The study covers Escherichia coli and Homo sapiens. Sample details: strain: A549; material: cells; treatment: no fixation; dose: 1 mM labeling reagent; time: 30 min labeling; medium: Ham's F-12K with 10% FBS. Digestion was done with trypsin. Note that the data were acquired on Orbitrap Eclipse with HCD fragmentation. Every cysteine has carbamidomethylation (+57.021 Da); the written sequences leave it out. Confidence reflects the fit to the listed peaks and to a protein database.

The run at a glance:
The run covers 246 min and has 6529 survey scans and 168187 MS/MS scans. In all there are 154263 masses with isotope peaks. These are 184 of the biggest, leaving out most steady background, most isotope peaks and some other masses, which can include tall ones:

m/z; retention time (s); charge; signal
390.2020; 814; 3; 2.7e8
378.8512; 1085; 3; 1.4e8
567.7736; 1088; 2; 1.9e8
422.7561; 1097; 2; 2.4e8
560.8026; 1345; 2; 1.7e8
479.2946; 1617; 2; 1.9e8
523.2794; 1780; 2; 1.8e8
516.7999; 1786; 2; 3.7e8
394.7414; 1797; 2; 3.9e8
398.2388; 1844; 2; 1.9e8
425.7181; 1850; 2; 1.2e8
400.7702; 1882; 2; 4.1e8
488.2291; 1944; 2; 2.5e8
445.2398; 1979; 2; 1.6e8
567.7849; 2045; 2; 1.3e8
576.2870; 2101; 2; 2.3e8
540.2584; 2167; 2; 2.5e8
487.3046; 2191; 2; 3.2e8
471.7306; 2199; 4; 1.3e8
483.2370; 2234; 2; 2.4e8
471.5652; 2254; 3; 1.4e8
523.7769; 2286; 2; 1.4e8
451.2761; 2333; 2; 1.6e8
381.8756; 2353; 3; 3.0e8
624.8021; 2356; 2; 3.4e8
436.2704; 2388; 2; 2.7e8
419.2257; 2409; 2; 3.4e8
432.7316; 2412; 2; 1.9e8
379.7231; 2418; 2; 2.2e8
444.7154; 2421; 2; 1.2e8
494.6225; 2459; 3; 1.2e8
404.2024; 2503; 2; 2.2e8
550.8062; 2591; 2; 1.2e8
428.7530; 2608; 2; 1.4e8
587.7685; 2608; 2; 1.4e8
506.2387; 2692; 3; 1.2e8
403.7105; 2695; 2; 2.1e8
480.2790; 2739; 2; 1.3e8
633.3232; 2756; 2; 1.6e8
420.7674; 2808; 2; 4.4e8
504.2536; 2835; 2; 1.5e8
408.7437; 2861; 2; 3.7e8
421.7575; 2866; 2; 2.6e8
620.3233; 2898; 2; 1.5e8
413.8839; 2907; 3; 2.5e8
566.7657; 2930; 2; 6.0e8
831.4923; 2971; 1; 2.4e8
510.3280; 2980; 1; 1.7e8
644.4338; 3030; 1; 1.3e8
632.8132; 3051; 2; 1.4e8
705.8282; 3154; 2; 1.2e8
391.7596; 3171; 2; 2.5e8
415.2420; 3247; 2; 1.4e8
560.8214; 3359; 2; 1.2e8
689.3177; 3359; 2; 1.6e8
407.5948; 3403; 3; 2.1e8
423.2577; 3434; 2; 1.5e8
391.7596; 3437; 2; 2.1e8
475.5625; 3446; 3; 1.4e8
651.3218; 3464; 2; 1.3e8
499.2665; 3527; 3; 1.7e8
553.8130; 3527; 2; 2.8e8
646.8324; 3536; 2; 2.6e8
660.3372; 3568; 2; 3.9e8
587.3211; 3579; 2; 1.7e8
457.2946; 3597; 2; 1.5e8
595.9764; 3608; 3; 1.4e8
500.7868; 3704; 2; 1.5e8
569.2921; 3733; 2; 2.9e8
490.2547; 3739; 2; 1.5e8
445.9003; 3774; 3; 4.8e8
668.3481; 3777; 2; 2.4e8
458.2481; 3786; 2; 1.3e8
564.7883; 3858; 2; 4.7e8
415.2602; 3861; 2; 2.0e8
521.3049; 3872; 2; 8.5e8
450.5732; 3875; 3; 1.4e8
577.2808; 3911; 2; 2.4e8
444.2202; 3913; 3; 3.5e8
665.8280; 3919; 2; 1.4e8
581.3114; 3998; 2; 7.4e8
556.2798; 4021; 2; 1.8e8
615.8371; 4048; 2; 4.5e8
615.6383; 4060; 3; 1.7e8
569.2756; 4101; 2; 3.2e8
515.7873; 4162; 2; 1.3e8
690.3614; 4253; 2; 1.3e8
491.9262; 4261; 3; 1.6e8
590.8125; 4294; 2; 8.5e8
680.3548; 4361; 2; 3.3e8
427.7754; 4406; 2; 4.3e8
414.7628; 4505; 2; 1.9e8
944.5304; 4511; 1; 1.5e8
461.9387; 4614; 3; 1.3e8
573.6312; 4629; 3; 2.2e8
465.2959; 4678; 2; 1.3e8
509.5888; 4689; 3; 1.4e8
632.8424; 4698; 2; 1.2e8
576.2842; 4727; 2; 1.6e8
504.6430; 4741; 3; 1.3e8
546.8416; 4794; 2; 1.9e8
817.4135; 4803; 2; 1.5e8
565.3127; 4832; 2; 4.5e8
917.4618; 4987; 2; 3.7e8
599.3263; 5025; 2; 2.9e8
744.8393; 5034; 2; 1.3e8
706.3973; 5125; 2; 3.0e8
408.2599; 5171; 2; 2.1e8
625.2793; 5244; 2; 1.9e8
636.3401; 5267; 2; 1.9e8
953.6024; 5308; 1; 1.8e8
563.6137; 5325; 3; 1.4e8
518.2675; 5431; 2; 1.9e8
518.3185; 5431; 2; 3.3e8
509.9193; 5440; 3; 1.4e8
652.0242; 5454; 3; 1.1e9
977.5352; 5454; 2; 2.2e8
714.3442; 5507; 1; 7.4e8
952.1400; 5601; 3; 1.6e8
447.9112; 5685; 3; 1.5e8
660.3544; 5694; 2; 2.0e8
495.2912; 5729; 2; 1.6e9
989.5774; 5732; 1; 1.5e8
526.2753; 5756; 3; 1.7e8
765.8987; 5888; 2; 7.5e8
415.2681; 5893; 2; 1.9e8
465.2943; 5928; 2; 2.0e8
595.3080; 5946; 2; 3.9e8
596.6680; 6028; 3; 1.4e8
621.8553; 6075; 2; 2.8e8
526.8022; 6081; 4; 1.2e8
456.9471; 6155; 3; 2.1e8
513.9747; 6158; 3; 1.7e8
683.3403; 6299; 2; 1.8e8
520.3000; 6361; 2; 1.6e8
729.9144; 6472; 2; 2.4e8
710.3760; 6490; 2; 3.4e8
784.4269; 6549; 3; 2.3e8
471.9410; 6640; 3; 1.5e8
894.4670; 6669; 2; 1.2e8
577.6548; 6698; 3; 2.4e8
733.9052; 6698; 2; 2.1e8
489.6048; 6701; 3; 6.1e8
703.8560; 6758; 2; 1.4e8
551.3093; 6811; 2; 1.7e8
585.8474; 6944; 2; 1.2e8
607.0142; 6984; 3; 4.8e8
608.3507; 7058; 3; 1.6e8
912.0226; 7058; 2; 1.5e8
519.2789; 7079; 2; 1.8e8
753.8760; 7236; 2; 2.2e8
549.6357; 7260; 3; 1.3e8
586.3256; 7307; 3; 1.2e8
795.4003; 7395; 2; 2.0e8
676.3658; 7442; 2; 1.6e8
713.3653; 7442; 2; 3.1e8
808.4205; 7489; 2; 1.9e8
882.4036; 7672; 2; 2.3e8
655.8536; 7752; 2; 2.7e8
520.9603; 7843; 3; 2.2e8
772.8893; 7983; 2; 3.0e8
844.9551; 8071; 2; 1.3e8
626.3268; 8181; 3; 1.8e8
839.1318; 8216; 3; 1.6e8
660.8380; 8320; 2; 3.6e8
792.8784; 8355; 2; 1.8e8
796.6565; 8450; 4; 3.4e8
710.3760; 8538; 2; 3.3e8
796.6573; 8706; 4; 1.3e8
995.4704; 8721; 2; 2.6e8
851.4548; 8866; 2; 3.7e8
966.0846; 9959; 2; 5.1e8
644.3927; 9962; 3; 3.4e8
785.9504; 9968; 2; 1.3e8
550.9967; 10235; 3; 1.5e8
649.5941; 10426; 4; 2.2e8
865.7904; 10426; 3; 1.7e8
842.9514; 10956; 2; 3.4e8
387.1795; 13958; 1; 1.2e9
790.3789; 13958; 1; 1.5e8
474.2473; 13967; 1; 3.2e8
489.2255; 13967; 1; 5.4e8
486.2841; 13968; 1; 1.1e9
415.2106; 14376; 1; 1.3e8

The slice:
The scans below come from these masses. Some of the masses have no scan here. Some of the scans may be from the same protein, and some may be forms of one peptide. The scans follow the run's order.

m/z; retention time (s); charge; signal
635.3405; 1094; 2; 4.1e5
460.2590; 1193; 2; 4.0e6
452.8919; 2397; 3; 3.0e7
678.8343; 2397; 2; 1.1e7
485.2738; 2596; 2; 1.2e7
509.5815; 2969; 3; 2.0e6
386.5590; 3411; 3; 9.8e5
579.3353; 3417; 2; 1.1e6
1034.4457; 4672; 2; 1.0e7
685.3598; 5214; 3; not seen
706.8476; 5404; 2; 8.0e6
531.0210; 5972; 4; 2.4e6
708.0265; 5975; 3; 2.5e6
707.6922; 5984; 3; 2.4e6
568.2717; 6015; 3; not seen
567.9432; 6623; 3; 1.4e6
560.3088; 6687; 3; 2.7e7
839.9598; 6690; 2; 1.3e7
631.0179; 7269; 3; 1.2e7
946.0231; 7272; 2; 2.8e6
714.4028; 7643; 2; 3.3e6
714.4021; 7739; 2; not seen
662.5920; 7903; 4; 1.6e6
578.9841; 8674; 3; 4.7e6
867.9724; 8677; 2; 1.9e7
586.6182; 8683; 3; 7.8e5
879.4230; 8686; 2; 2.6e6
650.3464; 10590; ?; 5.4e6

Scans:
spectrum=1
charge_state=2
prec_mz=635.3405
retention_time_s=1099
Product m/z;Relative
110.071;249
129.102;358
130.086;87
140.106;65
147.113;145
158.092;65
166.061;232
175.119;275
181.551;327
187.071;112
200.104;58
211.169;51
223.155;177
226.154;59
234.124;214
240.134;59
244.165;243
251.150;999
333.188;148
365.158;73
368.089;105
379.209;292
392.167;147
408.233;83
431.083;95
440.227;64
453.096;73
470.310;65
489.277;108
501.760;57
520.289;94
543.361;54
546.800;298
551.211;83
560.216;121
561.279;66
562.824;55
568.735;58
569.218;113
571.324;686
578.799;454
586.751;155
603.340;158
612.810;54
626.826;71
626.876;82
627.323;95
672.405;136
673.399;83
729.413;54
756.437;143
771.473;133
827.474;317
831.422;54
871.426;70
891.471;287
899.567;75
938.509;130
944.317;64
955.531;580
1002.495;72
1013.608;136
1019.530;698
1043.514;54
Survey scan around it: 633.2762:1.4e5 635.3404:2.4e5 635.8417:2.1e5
Ranked matches:
* LHQAM(ox)K(prop)GVGTR: strong, 90%
Protein: Annexin A1 (ANXA1, P04083)
Explained peaks: 251.150 b(2), 1019.530 y(9), 955.531 y(9)-CH4SO, 578.799 y(10)++, 827.474 y(8)-CH4SO, 546.800 y(10)-CH4SO++, 379.209 b(3), 891.471 y(8), 175.119 y(1), 110.071 imm H, 223.155 a(2), 603.340 parent-CH4SO++, 333.188 y(3), 756.437 y(7)-CH4SO, 489.277 y(5), 627.323 parent-NH3++ 13C, 673.399 y(6), 1002.495 y(9)-NH3, 626.826 parent-NH3++, 158.092 y(1)-NH3, 501.760 y(9)-NH3++

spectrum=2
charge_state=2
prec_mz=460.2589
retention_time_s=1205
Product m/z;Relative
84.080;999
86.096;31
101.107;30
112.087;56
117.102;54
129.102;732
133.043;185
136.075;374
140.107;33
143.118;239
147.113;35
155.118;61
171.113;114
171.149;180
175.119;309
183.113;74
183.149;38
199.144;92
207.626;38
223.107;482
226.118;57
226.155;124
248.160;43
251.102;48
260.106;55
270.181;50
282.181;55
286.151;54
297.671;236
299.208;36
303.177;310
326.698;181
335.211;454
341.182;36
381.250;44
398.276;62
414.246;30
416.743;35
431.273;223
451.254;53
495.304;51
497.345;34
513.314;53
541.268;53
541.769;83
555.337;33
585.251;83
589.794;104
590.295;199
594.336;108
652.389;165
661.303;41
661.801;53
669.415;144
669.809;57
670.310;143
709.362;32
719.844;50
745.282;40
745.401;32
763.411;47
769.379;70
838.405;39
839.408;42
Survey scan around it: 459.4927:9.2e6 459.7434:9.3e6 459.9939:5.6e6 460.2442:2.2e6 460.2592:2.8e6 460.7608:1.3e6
Ranked matches:
* SYPQLRR: weak, 55%
* something unlisted: weak, 45%
Protein: Annexin A1 (ANXA1, P04083), if the peptide is right
Explained peaks: 223.107 a(2), 335.211 y(5)++, 136.075 imm Y, 175.119 y(1), 326.698 y(5)-NH3++, 652.389 y(5)-NH3, 669.415 y(5), 112.087 imm R-NH3, 451.254 parent-H2O++, 495.304 internal PQLR, 251.102 b(2), 416.743 y(6)++, 555.337 y(4)-NH3, 745.401 b(6), 86.096 imm L/I

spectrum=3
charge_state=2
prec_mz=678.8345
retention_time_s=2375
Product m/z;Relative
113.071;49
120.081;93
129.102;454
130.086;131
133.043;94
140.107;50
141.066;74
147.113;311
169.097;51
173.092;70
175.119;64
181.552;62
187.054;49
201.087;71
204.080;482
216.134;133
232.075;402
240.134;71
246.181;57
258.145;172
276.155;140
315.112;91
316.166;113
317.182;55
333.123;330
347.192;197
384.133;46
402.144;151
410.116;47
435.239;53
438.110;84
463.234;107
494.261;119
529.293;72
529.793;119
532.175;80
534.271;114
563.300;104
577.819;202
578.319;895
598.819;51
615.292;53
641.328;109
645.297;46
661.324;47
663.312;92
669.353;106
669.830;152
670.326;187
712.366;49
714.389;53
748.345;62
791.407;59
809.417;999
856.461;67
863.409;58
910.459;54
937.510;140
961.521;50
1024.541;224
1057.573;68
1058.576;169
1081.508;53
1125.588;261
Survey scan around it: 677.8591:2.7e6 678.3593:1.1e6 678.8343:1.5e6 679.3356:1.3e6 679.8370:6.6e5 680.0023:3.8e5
Ranked matches:
* CATSKPAFFAEK: very strong, 99%
Protein: Annexin A1 (ANXA1, P04083)
Explained peaks: 809.417 y(7), 204.080 a(2), 129.102 y(1)-H2O, 232.075 b(2), 333.123 b(3), 147.113 y(1), 1125.588 y(10), 1024.541 y(9), 347.192 y(3), 670.326 parent-NH3++, 258.145 y(2)-H2O, 669.830 parent-H2O++, 402.144 b(4)-H2O, 276.155 y(2), 937.510 y(8), 216.134 internal SK, 130.086 y(1)-NH3, 494.261 y(4), 534.271 internal PAFFA, 316.166 internal PAF, 641.328 y(5), 463.234 internal PAFF, 563.300 y(10)++, 133.043 a(1), 120.081 imm F, 663.312 internal PAFFAE, 315.112 b(3)-H2O, 201.087 internal AE, 173.092 internal AT, 791.407 y(7)-H2O, 863.409 b(8), 317.182 internal TSK, 1081.508 b(10), 169.097 internal PA, 598.819 y(11)++, 712.366 y(6), 645.297 b(6)

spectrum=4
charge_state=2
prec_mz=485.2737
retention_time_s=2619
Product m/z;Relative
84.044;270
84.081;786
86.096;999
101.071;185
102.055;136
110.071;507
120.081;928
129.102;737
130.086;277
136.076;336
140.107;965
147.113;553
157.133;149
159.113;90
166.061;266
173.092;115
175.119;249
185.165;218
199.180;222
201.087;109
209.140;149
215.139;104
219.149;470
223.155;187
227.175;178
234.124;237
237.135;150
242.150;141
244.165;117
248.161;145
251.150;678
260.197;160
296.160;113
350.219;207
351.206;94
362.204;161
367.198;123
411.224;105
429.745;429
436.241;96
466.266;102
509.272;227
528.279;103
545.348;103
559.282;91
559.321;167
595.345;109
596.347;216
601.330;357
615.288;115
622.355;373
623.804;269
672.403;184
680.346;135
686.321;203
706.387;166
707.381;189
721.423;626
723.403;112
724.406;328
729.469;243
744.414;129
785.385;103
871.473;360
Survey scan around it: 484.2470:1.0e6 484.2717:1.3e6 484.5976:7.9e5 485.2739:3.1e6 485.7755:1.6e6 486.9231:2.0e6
Ranked matches:
* VFQK(prop)YTK: moderate, 75%
* something unlisted: very weak, 25%
Protein: Annexin A1 (ANXA1, P04083), if the peptide is right
Explained peaks: 120.081 imm F, 84.081 imm K-NH3, 129.102 y(1)-H2O, 147.113 y(1), 219.149 a(2), 136.076 imm Y, 130.086 y(1)-NH3, 84.044 imm Q-NH3, 101.071 imm Q, 559.321 b(4), 362.204 y(5)++, 248.161 y(2), 723.403 y(5), 595.345 y(4), 411.224 y(3)

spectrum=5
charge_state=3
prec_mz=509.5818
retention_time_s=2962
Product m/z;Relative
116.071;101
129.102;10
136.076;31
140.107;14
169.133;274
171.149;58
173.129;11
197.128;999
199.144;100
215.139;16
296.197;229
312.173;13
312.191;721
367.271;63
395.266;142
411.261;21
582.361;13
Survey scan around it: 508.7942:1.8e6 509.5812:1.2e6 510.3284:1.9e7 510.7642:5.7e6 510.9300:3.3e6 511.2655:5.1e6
Ranked matches: no peptide assigned

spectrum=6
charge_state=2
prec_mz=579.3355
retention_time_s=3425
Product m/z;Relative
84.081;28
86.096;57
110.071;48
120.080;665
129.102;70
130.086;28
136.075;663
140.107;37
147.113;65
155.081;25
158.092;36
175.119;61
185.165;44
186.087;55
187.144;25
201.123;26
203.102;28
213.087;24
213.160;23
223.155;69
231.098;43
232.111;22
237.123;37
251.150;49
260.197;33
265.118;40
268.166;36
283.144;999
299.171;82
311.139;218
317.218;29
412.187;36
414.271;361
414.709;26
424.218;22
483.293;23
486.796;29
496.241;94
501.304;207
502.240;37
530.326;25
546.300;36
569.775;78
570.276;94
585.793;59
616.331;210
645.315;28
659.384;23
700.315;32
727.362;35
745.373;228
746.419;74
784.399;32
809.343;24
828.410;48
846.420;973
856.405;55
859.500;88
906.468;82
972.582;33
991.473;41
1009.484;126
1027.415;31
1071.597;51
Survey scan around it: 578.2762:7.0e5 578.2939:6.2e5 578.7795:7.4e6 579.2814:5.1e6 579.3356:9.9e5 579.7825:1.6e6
Ranked matches:
* NALLSLAKGDR: strong, 90%
Protein: Annexin A1 (ANXA1, P04083)
Explained peaks: 859.500 y(8), 299.171 b(3), 746.419 y(7), 175.119 y(1), 86.096 imm L/I, 186.087 b(2), 546.300 y(5), 158.092 a(2), 972.582 y(9), 486.796 y(9)++, 84.081 imm K-NH3, 659.384 y(6)
Likely interfering peptide: FYTEDSPGLK, charge 2, m/z 578.78; its peaks: 147.113 y(1), 260.197 y(2), 311.139 b(2), 317.218 y(3), 412.187 b(3), 414.271 y(4), 501.304 y(5), 616.331 y(6), 745.373 y(7), 846.420 y(8), 1009.484 y(9)

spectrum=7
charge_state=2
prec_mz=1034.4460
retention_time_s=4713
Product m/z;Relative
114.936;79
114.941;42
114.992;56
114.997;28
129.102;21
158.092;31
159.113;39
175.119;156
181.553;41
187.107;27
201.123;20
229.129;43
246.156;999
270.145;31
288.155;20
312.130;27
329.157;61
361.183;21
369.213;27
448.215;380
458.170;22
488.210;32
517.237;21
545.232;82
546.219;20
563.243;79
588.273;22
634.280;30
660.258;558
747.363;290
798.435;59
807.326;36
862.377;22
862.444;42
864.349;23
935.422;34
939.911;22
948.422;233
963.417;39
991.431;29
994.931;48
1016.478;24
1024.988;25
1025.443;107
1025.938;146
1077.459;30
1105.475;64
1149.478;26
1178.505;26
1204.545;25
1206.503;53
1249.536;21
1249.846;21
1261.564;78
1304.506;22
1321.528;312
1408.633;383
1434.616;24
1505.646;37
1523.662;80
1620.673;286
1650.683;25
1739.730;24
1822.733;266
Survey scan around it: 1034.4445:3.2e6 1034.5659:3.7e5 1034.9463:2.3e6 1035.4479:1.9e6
Ranked matches:
* GDRSEDFGVNEDLADSDAR: very strong, 99%
Protein: Annexin A1 (ANXA1, P04083)
Explained peaks: 246.156 y(2), 660.258 b(6), 1408.633 y(13), 448.215 y(4), 1321.528 b(12), 747.363 y(7), 1620.673 b(15), 1822.733 b(17), 948.422 y(17)++, 175.119 y(1), 1025.938 parent-NH3++, 1025.443 parent-H2O++, 545.232 b(5), 1523.662 y(14), 563.243 y(5), 1261.564 y(12), 1105.475 y(10), 329.157 b(3), 1206.503 b(11), 229.129 y(2)-NH3, 963.417 b(9), 1505.646 b(14), 807.326 b(7), 935.422 a(9), 488.210 internal DRSE, 158.092 y(1)-NH3, 634.280 y(6), 1077.459 b(10), 991.431 y(9), 312.130 b(3)-NH3, 1178.505 a(11), 1204.545 y(11), 1434.616 b(13), 1739.730 y(16), 864.349 b(8), 1304.506 b(12)-NH3, 939.911 y(17)-NH3++, 517.237 a(5), 361.183 y(3), 546.219 y(5)-NH3

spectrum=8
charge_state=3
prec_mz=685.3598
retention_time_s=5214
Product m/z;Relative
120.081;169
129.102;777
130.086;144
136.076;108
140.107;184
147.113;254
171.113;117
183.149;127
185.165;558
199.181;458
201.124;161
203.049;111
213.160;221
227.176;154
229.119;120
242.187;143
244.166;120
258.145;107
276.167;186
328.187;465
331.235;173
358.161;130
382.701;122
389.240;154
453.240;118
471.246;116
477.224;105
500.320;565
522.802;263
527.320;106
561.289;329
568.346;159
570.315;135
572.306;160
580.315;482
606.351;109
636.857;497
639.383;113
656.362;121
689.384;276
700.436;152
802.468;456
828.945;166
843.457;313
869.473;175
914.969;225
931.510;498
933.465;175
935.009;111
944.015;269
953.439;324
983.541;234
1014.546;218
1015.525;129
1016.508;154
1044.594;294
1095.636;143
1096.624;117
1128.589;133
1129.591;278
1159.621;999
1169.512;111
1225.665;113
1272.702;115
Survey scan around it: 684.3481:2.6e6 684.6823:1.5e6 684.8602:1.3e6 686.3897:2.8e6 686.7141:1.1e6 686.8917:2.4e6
Ranked matches:
* HDMNK(prop)VLDLELKGDIEK selected as M+1: strong, 90%
Protein: Annexin A1 (ANXA1, P04083)
Explained peaks: 1159.621 y(10), 129.102 y(1)-H2O, 931.510 y(8), 636.857 y(11)++, 580.315 y(10)++, 328.187 internal VLD, 802.468 y(7), 561.289 y(5), 1044.594 y(9), 689.384 y(6), 522.802 y(9)++, 147.113 y(1), 389.240 y(3), 130.086 y(1)-NH3, 358.161 internal DLE, 471.246 internal LDLE, 1272.702 y(11), 258.145 y(2)-H2O

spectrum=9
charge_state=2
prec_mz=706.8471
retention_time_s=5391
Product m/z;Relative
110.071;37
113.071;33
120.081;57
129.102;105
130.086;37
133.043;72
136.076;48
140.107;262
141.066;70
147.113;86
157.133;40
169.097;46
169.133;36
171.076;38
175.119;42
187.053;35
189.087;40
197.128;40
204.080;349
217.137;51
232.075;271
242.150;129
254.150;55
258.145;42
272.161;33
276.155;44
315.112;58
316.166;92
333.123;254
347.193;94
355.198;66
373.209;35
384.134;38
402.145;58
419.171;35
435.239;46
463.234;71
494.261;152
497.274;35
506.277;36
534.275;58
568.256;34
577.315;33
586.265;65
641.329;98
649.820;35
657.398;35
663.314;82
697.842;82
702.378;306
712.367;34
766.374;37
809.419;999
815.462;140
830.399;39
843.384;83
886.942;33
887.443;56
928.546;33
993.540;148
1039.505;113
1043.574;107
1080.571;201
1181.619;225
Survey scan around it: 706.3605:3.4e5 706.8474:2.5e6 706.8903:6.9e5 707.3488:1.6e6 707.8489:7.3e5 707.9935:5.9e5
Compared with scan 3, the neutral mass is about 56.03 Da heavier. Recurring here: scan 3's b(3), y(1), y(2), y(3), y(4), y(5), y(6) and y(7). Moved by the same mass: scan 3's y(8) to 993.540, y(9) to 1080.571, y(10) to 1181.619.
Ranked matches:
* CATSK(prop)PAFFAEK: strong, 90%
Protein: Annexin A1 (ANXA1, P04083)
Explained peaks: 809.419 y(7), 204.080 a(2), 232.075 b(2), 333.123 b(3), 1181.619 y(10), 1080.571 y(9), 494.261 y(4), 993.540 y(8), 129.102 y(1)-H2O, 641.329 y(5), 347.193 y(3), 316.166 internal PAF, 147.113 y(1), 697.842 parent-H2O++, 663.314 internal PAFFAE, 133.043 a(1), 463.234 internal PAFF, 355.198 internal TSK(prop)-H2O, 586.265 b(5)-H2O, 402.145 b(4)-H2O, 534.275 internal PAFFA, 315.112 b(3)-H2O, 120.081 imm F, 254.150 internal SK(prop)-H2O, 169.097 internal PA, 276.155 y(2), 258.145 y(2)-H2O, 189.087 internal TS, 171.076 internal TS-H2O, 130.086 y(1)-NH3, 373.209 internal TSK(prop), 497.274 y(8)++, 712.367 y(6), 272.161 internal SK(prop)

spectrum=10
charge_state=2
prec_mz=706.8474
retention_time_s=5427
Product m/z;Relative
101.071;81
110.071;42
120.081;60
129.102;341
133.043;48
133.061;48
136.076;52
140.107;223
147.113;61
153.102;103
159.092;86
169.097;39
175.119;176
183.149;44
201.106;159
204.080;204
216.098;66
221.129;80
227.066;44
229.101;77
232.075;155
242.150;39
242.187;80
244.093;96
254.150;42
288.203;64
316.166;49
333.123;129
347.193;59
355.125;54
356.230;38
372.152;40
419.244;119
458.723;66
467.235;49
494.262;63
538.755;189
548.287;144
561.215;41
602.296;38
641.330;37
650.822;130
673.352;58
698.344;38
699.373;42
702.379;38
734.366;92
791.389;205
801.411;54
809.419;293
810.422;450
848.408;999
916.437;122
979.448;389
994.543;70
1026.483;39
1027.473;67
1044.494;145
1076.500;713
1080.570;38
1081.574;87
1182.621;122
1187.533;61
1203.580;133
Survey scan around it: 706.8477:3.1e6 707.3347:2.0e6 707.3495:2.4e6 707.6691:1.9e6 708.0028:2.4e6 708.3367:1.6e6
Ranked matches:
* CATSK(prop)PAFFAEK: weak, 40%
* something unlisted: weak, 60%
Protein: Annexin A1 (ANXA1, P04083), if the peptide is right
Explained peaks: 129.102 y(1)-H2O, 809.419 y(7), 204.080 a(2), 232.075 b(2), 333.123 b(3), 494.262 y(4), 147.113 y(1), 120.081 imm F, 347.193 y(3), 133.043 a(1), 1080.570 y(9), 641.330 y(5)

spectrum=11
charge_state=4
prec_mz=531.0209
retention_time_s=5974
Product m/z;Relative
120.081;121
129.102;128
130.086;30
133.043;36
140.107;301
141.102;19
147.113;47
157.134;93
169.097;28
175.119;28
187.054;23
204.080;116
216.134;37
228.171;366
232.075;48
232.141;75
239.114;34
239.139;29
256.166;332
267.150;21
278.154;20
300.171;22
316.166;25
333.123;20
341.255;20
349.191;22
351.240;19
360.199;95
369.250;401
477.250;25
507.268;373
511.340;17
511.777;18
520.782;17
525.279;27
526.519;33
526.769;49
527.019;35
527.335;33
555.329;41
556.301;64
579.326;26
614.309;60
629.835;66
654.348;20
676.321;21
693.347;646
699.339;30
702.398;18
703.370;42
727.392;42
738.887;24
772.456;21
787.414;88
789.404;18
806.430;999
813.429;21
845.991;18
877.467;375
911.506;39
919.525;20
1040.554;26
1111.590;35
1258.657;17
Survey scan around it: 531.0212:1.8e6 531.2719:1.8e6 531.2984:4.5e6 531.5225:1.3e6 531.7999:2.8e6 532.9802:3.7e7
Against scan 9, the neutral mass is about 708.37 Da heavier. The peaks in common include that scan's b(2), b(3) and y(1).
Ranked matches:
* CATSKPAFFAEK(prop)LHQAMK: strong, 90%
Protein: Annexin A1 (ANXA1, P04083)
Explained peaks: 129.102 y(1)-H2O, 120.081 imm F, 204.080 a(2), 787.414 y(13)++, 629.835 y(10)++, 556.301 y(9)++, 614.309 y(5), 526.769 parent-NH3++++, 232.075 b(2), 147.113 y(1), 703.370 y(11)++, 727.392 y(6), 911.506 y(7), 133.043 a(1), 527.019 parent-NH3++++ 13C, 1111.590 y(9), 526.519 parent-H2O++++, 130.086 y(1)-NH3, 525.279 y(13)+++, 1040.554 y(8), 477.250 y(4), 738.887 y(12)++, 349.191 y(3), 278.154 y(2), 333.123 b(3), 654.348 y(17)+++, 511.777 y(8)-H2O++, 520.782 y(8)++, 1258.657 y(10)

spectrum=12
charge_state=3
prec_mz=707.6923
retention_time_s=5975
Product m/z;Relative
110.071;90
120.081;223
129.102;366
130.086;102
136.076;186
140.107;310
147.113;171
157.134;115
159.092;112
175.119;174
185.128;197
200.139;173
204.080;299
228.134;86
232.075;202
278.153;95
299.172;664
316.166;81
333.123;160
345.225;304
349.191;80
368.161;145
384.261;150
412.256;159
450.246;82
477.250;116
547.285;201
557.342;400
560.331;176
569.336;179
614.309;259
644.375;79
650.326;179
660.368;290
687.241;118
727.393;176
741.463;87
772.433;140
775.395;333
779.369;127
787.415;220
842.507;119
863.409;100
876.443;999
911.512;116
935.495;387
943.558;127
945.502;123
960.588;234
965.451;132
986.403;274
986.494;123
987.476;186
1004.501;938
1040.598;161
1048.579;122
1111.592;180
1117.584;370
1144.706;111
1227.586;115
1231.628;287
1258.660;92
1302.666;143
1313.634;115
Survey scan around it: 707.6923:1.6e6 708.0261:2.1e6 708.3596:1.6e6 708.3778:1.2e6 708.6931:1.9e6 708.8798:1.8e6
The same neutral mass as scan 11, in a different charge state and at about the same time. Recurring here: that scan's y(3), y(4), y(5), y(6), y(7), y(9), y(10) and y(13)++.
Ranked matches:
* CATSKPAFFAEK(prop)LHQAMK: strong, 90%
Protein: Annexin A1 (ANXA1, P04083)
Explained peaks: 129.102 y(1)-H2O, 204.080 a(2), 614.309 y(5), 120.081 imm F, 787.415 y(13)++, 232.075 b(2), 1111.592 y(9), 727.393 y(6), 147.113 y(1), 333.123 b(3), 945.502 y(16)++, 477.250 y(4), 911.512 y(7), 130.086 y(1)-NH3, 863.409 b(8), 278.153 y(2), 1258.660 y(10), 110.071 imm H, 450.246 internal LHQA, 316.166 internal PAF, 349.191 y(3)

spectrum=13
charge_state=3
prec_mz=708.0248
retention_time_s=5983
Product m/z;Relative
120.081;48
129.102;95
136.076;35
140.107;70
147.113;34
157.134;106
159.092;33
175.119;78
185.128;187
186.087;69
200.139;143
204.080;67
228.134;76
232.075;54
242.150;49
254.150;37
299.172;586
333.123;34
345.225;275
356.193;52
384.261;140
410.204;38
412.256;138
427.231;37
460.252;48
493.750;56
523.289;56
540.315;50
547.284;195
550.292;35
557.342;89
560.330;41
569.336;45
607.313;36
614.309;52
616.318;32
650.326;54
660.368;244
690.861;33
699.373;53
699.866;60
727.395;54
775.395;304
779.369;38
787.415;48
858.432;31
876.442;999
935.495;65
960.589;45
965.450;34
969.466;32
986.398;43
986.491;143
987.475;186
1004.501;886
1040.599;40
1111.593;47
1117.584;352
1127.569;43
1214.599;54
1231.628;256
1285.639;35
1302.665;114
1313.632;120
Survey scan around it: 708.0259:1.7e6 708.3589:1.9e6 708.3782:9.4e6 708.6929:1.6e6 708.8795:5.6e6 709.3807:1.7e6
Ranked matches:
* CATSKPAFFAEK(prop)LHQAMK selected as M+1: weak, 40%
* something unlisted: weak, 60%
Protein: Annexin A1 (ANXA1, P04083), if the peptide is right
Explained peaks: 129.102 y(1)-H2O, 204.080 a(2), 232.075 b(2), 727.395 y(6), 614.309 y(5), 787.415 y(13)++, 120.081 imm F, 1111.593 y(9), 147.113 y(1), 333.123 b(3)

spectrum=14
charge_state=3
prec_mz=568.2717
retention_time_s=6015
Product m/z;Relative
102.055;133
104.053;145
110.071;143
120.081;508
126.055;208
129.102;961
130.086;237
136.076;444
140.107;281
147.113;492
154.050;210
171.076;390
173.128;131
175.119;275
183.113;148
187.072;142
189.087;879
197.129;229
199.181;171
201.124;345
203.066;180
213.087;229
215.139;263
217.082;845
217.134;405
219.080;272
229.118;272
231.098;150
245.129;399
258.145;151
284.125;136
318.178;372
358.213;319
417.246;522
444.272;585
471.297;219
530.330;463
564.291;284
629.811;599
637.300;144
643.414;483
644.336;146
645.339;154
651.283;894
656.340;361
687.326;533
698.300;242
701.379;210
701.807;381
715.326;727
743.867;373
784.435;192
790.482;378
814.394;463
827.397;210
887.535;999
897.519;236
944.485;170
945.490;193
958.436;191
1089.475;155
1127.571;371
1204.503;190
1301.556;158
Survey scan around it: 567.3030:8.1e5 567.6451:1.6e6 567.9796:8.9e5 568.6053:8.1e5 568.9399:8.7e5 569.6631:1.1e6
Ranked matches:
* SEIDMN(deam)DIKAFYQK: very strong, 98%
Protein: Annexin A1 (ANXA1, P04083)
Explained peaks: 129.102 y(1)-H2O, 189.087 a(2), 217.082 b(2), 629.811 y(10)++, 687.326 y(11)++, 120.081 imm F, 147.113 y(1), 136.076 imm Y, 743.867 y(12)++, 1127.571 y(9), 656.340 y(5), 564.291 y(9)++, 130.086 y(1)-NH3, 897.519 y(7), 784.435 y(6), 258.145 y(2)-NH3, 104.053 imm M, 102.055 imm E

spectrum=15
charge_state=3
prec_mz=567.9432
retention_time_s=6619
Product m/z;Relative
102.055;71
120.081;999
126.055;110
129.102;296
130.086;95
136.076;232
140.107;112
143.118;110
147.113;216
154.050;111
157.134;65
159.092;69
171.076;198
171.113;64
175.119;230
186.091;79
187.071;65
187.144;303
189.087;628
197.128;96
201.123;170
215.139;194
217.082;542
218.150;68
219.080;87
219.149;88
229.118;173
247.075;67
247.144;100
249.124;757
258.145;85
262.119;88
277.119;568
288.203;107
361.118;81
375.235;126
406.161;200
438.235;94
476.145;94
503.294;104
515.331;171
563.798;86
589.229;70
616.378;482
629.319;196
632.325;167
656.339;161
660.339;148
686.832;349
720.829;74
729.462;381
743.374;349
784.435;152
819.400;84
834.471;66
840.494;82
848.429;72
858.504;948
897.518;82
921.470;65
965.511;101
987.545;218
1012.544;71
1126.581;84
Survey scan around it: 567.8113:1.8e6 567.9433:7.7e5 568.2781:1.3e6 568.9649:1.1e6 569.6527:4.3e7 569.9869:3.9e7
Compared with scan 14, the neutral mass is about 0.99 Da lighter. The peaks in common include scan 14's b(2), y(1), y(5), y(6) and y(7). Moved by the same mass, divided by the ion's charge: scan 14's y(9) to 1126.581, y(9)++ to 563.798, y(10)++ to 629.319, y(11)++ to 686.832, y(12)++ to 743.374.
Ranked matches:
* SEIDMNDIKAFYQK: very strong, 99%
Protein: Annexin A1 (ANXA1, P04083)
Explained peaks: 120.081 imm F, 189.087 a(2), 217.082 b(2), 686.832 y(11)++, 743.374 y(12)++, 129.102 y(1)-H2O, 136.076 imm Y, 147.113 y(1), 629.319 y(10)++, 656.339 y(5), 784.435 y(6), 130.086 y(1)-NH3, 476.145 internal DMND, 438.235 y(3), 563.798 y(9)++, 258.145 y(2)-NH3, 1126.581 y(9), 897.518 y(7), 361.118 internal DMN, 1012.544 y(8), 102.055 imm E
Likely interfering peptide: FEELTNLIR, charge 2, m/z 567.81; its peaks: 175.119 y(1), 277.119 b(2), 288.203 y(2), 406.161 b(3), 515.331 y(4), 616.378 y(5), 729.462 y(6), 858.504 y(7), 987.545 y(8)

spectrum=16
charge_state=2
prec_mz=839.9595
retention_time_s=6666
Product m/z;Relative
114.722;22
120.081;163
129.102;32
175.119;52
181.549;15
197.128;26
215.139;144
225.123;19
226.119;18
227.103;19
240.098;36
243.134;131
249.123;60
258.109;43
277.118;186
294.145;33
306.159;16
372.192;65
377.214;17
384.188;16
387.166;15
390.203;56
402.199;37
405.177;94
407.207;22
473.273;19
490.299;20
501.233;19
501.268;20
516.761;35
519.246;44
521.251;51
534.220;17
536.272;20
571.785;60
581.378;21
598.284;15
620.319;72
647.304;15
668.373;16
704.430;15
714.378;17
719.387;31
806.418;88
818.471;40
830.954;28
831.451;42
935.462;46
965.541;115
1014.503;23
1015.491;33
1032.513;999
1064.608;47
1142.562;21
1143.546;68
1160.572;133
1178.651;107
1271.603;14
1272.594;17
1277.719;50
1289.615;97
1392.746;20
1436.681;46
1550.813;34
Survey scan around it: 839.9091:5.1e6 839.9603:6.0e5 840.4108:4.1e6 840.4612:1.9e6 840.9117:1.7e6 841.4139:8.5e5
Ranked matches:
* KGTDVNVFNTILTTR: very strong, 99%
Protein: Annexin A1 (ANXA1, P04083)
Explained peaks: 120.081 imm F, 965.541 y(8), 1178.651 y(10), 175.119 y(1), 1277.719 y(11), 1064.608 y(9), 831.451 parent-NH3++, 818.471 y(7), 402.199 b(4), 1550.813 y(14), 830.954 parent-H2O++, 501.268 b(5), 1392.746 y(12), 490.299 y(4), 473.273 y(4)-NH3, 377.214 y(3), 714.378 b(7), 384.188 b(4)-H2O, 598.284 b(6)-NH3, 704.430 y(6)
Likely interfering peptide: EIFEQPESVVNTMR, charge 2, m/z 839.91; its peaks: 243.134 b(2), 306.159 y(2), 390.203 b(3), 407.207 y(3), 519.246 b(4), 521.251 y(4), 620.319 y(5), 647.304 b(5), 719.387 y(6), 806.418 y(7), 935.462 y(8), 1032.513 y(9), 1160.572 y(10), 1289.615 y(11), 1436.681 y(12)

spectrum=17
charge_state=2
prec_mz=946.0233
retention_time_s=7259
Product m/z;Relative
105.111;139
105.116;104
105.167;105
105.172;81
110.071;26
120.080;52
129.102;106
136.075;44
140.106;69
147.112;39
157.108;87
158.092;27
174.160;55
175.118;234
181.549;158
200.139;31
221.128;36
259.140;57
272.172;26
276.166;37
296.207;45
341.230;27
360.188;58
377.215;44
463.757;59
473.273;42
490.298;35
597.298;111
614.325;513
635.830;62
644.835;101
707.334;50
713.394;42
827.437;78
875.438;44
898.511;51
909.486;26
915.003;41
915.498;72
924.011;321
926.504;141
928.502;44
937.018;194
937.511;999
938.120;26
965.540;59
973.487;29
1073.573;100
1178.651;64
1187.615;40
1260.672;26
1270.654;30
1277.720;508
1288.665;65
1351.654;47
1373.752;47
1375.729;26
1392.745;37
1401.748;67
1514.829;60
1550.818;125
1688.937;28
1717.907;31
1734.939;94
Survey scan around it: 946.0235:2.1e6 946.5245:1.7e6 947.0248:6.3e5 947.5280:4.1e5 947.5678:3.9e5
Against scan 16, the neutral mass is about 212.13 Da heavier. Shared peaks include scan 16's y(1), y(3), y(4), y(8), y(10), y(11), y(12) and y(14). Moved by the same mass: scan 16's b(4) to 614.325 (b(5) here), b(5) to 713.394 (b(6) here), b(7) to 926.504 (b(8) here).
Ranked matches:
* RK(prop)GTDVNVFNTILTTR: strong, 90%
Protein: Annexin A1 (ANXA1, P04083)
Explained peaks: 937.511 parent-NH3++, 614.325 b(5), 1277.720 y(11), 175.118 y(1), 937.018 parent-H2O++, 926.504 b(8), 1550.818 y(14), 597.298 b(5)-NH3, 644.835 b(11)++, 1073.573 b(9), 1734.939 y(15), 157.108 y(1)-H2O, 827.437 b(7), 1401.748 b(12), 1288.665 b(11), 1178.651 y(10), 635.830 b(11)-H2O++, 1514.829 b(13), 965.540 y(8), 463.757 b(8)++, 360.188 y(3)-NH3, 259.140 y(2)-NH3, 120.080 imm F, 898.511 a(8), 1373.752 a(12), 377.215 y(3), 713.394 b(6), 473.273 y(4)-NH3, 1187.615 b(10), 1392.745 y(12), 276.166 y(2), 490.298 y(4), 1717.907 y(15)-NH3, 1270.654 b(11)-H2O, 158.092 y(1)-NH3, 341.230 b(2), 1375.729 y(12)-NH3, 909.486 b(8)-NH3, 1260.672 a(11)

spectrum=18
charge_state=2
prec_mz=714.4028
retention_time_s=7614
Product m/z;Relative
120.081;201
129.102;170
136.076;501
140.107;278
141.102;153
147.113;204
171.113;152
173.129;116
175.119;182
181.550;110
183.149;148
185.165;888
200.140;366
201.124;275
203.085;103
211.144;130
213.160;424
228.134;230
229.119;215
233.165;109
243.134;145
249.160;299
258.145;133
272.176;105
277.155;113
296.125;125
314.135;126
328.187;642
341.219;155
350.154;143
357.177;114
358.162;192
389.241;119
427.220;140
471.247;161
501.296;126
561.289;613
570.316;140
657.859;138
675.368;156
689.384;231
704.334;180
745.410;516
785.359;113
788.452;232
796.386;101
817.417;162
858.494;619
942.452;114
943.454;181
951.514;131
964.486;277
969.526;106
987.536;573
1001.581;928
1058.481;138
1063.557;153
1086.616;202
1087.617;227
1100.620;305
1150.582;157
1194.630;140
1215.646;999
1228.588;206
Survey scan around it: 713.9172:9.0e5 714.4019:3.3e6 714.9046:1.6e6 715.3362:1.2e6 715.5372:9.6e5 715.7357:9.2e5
Ranked matches:
* VLDLELK(prop)GDIEK: strong, 90%
Protein: Annexin A1 (ANXA1, P04083)
Explained peaks: 1215.646 y(10), 185.165 a(2), 328.187 b(3), 858.494 y(7), 561.289 y(5), 987.536 y(8), 745.410 y(6), 213.160 b(2), 1100.620 y(9), 147.113 y(1), 358.162 internal DLE, 129.102 y(1)-H2O, 471.247 internal LDLE, 570.316 b(5), 258.145 y(2)-H2O, 389.241 y(3), 357.177 internal K(prop)GD, 969.526 y(8)-H2O

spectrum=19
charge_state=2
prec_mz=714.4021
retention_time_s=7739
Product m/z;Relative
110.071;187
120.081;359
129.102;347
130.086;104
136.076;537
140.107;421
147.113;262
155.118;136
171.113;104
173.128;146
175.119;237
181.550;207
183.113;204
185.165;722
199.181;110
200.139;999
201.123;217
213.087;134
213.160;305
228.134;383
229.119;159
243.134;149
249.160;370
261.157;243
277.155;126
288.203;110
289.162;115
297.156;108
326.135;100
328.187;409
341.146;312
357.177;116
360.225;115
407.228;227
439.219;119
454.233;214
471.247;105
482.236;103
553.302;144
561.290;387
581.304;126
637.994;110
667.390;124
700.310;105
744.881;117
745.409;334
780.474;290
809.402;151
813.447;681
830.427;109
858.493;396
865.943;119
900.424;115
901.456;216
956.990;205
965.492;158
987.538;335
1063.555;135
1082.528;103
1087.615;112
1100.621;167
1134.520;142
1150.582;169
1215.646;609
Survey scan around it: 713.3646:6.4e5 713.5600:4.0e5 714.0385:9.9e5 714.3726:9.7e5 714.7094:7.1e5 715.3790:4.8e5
Same precursor as scan 18, but 2 min later. The peaks in common include that scan's b(3), y(1), y(5), y(6), y(7), y(8), y(9) and y(10).
Ranked matches:
* VLDLELK(prop)GDIEK: strong, 90%
Protein: Annexin A1 (ANXA1, P04083)
Explained peaks: 185.165 a(2), 1215.646 y(10), 328.187 b(3), 858.493 y(7), 561.290 y(5), 129.102 y(1)-H2O, 987.538 y(8), 745.409 y(6), 213.160 b(2), 147.113 y(1), 1100.621 y(9), 357.177 internal K(prop)GD, 471.247 internal LDLE, 130.086 y(1)-NH3

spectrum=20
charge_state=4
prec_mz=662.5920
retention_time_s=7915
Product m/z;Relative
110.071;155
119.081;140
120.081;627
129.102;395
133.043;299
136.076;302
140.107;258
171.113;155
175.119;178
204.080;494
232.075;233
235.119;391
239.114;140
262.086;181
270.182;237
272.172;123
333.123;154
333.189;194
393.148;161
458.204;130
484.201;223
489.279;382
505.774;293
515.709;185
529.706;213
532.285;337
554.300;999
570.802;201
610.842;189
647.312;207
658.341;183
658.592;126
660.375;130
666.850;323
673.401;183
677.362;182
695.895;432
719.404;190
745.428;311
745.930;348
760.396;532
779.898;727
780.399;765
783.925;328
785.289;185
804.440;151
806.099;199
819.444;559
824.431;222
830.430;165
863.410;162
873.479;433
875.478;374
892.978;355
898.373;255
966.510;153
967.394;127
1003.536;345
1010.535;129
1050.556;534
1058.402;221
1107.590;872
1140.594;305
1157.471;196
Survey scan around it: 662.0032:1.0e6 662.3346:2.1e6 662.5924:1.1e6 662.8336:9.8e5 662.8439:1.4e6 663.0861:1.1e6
Relative to scan 12, the neutral mass is about 526.28 Da heavier. Shared peaks include that scan's b(2), b(3) and b(8). Moved by the same mass: scan 12's y(1) to 673.401 (y(6) here), y(2) to 804.440 (y(7) here), y(3) to 875.478 (y(8) here), y(4) to 1003.536 (y(9) here), y(5) to 1140.594 (y(10) here).
Ranked matches:
* CATSKPAFFAEK(prop)LHQAMK(prop)GVGTR: strong, 85%
* something unlisted: very weak, 15%
Protein: Annexin A1 (ANXA1, P04083)
Explained peaks: 120.081 imm F, 819.444 y(14)++, 1050.556 y(18)++, 204.080 a(2), 489.279 y(5), 875.478 y(8), 892.978 y(15)++, 1003.536 y(9), 783.925 y(13)++, 1140.594 y(10), 133.043 a(1), 232.075 b(2), 570.802 y(10)++, 806.099 y(21)+++, 333.189 y(3), 719.404 y(12)++, 658.341 parent-NH3++++, 673.401 y(6), 175.119 y(1), 863.410 b(8), 110.071 imm H, 333.123 b(3), 966.510 y(16)++, 804.440 y(7), 658.592 parent-NH3++++ 13C

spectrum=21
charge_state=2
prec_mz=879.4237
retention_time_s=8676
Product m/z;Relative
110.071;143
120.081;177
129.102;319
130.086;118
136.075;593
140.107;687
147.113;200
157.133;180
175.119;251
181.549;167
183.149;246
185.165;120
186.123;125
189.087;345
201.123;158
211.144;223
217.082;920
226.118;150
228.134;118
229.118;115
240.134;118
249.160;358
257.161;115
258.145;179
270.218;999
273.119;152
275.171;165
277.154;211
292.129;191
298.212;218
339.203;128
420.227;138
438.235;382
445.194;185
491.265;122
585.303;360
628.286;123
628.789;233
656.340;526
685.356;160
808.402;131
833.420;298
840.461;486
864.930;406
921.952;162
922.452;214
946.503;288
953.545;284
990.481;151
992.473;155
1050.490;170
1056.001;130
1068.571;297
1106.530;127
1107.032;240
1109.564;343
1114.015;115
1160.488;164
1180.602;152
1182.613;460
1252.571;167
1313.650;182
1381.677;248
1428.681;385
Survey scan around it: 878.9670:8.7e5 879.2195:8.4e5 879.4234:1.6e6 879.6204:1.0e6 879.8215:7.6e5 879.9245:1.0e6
Compared with scan 15, this peptide measures about 56.03 Da heavier. Recurring here: that scan's b(2), y(1), y(3) and y(5). Shifted by that mass: that scan's y(6) to 840.461, y(7) to 953.545, y(8) to 1068.571, y(9) to 1182.613.
Ranked matches:
* SEIDMNDIK(prop)AFYQK: strong, 90%
Protein: Annexin A1 (ANXA1, P04083)
Explained peaks: 217.082 b(2), 136.075 imm Y, 656.340 y(5), 840.461 y(6), 1182.613 y(9), 1428.681 y(11), 438.235 y(3), 585.303 y(4), 189.087 a(2), 129.102 y(1)-H2O, 1068.571 y(8), 953.545 y(7), 147.113 y(1), 445.194 b(4), 1313.650 y(10), 258.145 y(2)-NH3, 120.081 imm F, 275.171 y(2), 130.086 y(1)-NH3, 257.161 y(2)-H2O

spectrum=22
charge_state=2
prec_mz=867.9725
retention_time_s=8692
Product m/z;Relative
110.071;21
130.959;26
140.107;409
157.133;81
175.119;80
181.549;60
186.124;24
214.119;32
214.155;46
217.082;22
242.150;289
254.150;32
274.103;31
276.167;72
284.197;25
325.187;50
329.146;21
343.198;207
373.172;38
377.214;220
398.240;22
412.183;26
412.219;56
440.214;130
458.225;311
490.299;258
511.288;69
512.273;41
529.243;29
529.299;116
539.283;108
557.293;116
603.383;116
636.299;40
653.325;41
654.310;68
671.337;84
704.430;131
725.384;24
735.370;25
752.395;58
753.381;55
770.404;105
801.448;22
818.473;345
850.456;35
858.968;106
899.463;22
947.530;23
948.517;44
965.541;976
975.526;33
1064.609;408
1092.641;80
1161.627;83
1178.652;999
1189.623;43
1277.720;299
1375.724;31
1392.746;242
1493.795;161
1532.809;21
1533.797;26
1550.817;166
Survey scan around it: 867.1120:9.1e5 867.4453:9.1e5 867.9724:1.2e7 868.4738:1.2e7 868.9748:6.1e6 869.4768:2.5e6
Compared with scan 16, the neutral mass is about 56.03 Da heavier. Shared peaks include that scan's y(6), y(7), y(8), y(9), y(10), y(11), y(12) and y(14). Moved by the same mass: that scan's b(4) to 458.225, b(5) to 557.293, b(7) to 770.404.
Ranked matches:
* K(prop)GTDVNVFNTILTTR: strong, 85%
* something unlisted: very weak, 15%
Protein: Annexin A1 (ANXA1, P04083)
Explained peaks: 1178.652 y(10), 965.541 y(8), 1064.609 y(9), 818.473 y(7), 458.225 b(4), 1277.720 y(11), 242.150 b(2), 490.299 y(4), 1392.746 y(12), 377.214 y(3), 343.198 b(3), 1550.817 y(14), 1493.795 y(13), 704.430 y(6), 440.214 b(4)-H2O, 529.299 a(5), 603.383 y(5), 557.293 b(5), 539.283 b(5)-H2O, 858.968 parent-H2O++, 770.404 b(7), 671.337 b(6), 1161.627 y(10)-NH3, 157.133 a(1), 175.119 y(1), 276.167 y(2), 654.310 b(6)-NH3, 752.395 b(7)-H2O, 753.381 b(7)-NH3, 325.187 b(3)-H2O, 214.155 a(2), 948.517 y(8)-NH3, 653.325 b(6)-H2O, 373.172 internal GTDV, 214.119 internal VN, 1375.724 y(12)-NH3, 274.103 internal GTD, 1533.797 y(14)-NH3, 186.124 internal VN-CO, 947.530 y(8)-H2O, 899.463 b(8)-H2O, 217.082 internal TD, 801.448 y(7)-NH3, 1532.809 y(14)-H2O, 329.146 internal DVN

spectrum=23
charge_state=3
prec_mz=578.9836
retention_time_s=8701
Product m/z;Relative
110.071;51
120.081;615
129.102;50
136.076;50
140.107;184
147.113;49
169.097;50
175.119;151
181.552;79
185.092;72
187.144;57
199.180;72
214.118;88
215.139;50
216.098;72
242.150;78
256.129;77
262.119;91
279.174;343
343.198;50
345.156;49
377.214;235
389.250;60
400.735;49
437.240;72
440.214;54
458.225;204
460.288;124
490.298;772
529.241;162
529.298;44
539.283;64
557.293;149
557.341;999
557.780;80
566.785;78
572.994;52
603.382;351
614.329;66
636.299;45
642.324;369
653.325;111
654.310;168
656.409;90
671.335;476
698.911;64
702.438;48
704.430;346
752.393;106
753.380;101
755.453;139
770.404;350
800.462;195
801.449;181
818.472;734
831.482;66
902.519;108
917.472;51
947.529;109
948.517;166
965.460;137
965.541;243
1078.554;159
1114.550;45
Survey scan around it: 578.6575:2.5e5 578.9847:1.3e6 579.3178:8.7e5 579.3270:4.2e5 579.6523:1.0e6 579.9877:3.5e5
The same neutral mass as scan 22, at another charge and at about the same time. A modification may sit on another residue here, which would move the fragments between the two sites. Recurring here: that scan's b(7), y(1), y(3), y(4), y(5), y(6), y(7) and y(8).
Ranked matches:
* (prop)-KGTDVNVFNTILTTR: moderate, 65%
* K(prop)GTDVNVFNTILTTR: very weak, 10%
* something unlisted: very weak, 25%
These differ only in where the modification sits.
Protein: Annexin A1 (ANXA1, P04083), if the peptide is right
Explained peaks for the leading candidate: 490.298 y(4), 818.472 y(7), 120.081 imm F, 671.335 b(6), 603.382 y(5), 770.404 b(7), 704.430 y(6), 965.541 y(8), 377.214 y(3), 458.225 b(4), 800.462 y(7)-H2O, 801.449 y(7)-NH3, 654.310 b(6)-NH3, 948.517 y(8)-NH3, 175.119 y(1), 557.293 b(5), 653.325 b(6)-H2O, 947.529 y(8)-H2O, 752.393 b(7)-H2O, 753.380 b(7)-NH3, 262.119 internal FN, 214.118 internal VN, 557.780 b(10)-H2O++, 242.150 b(2), 566.785 b(10)++, 216.098 internal NT, 539.283 b(5)-H2O, 187.144 internal TI-CO, 440.214 b(4)-H2O, 917.472 b(8), 343.198 b(3), 215.139 internal TI, 400.735 y(7)-H2O++, 1114.550 b(10)-H2O, 529.298 a(5)

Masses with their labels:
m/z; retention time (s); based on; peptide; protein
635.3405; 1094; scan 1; LHQAM(ox)K(prop)GVGTR; ANXA1
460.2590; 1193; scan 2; SYPQLRR (uncertain); ANXA1, if the peptide is right
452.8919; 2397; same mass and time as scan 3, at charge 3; CATSKPAFFAEK; ANXA1
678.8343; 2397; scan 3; CATSKPAFFAEK; ANXA1
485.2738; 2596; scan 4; VFQK(prop)YTK (uncertain); ANXA1, if the peptide is right
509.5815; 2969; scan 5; no label; -
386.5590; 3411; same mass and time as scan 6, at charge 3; NALLSLAKGDR; ANXA1
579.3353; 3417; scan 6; NALLSLAKGDR; ANXA1
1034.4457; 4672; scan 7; GDRSEDFGVNEDLADSDAR; ANXA1
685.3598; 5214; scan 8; HDMNK(prop)VLDLELKGDIEK selected as M+1; ANXA1
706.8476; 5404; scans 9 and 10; CATSK(prop)PAFFAEK; ANXA1
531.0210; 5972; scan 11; CATSKPAFFAEK(prop)LHQAMK; ANXA1
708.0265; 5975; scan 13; CATSKPAFFAEK(prop)LHQAMK selected as M+1 (only a guess); ANXA1, if the peptide is right
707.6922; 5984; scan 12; CATSKPAFFAEK(prop)LHQAMK; ANXA1
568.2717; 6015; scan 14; SEIDMN(deam)DIKAFYQK; ANXA1
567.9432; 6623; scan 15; SEIDMNDIKAFYQK; ANXA1
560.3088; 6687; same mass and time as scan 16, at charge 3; KGTDVNVFNTILTTR; ANXA1
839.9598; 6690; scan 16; KGTDVNVFNTILTTR; ANXA1
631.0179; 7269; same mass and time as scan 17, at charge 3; RK(prop)GTDVNVFNTILTTR; ANXA1
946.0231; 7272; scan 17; RK(prop)GTDVNVFNTILTTR; ANXA1
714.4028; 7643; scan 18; VLDLELK(prop)GDIEK; ANXA1
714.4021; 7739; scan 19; VLDLELK(prop)GDIEK; ANXA1
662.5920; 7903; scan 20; CATSKPAFFAEK(prop)LHQAMK(prop)GVGTR; ANXA1
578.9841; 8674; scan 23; (prop)-KGTDVNVFNTILTTR (uncertain); ANXA1, if the peptide is right
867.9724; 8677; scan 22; K(prop)GTDVNVFNTILTTR; ANXA1
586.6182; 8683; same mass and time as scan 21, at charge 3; SEIDMNDIK(prop)AFYQK; ANXA1
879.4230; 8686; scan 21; SEIDMNDIK(prop)AFYQK; ANXA1
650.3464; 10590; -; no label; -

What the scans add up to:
- Scans 1, 3, 6, 7, 8, 9, 11, 12, 14, 15, 16, 17, 18, 19, 20, 21 and 22: 11 peptides of Annexin A1 (ANXA1, P04083). These scans cover residues 178-204, 213-228, 246-262, 270-292 and 304-317 of its 346 residues. Scans 2, 4, 10, 13 and 23 may belong here too.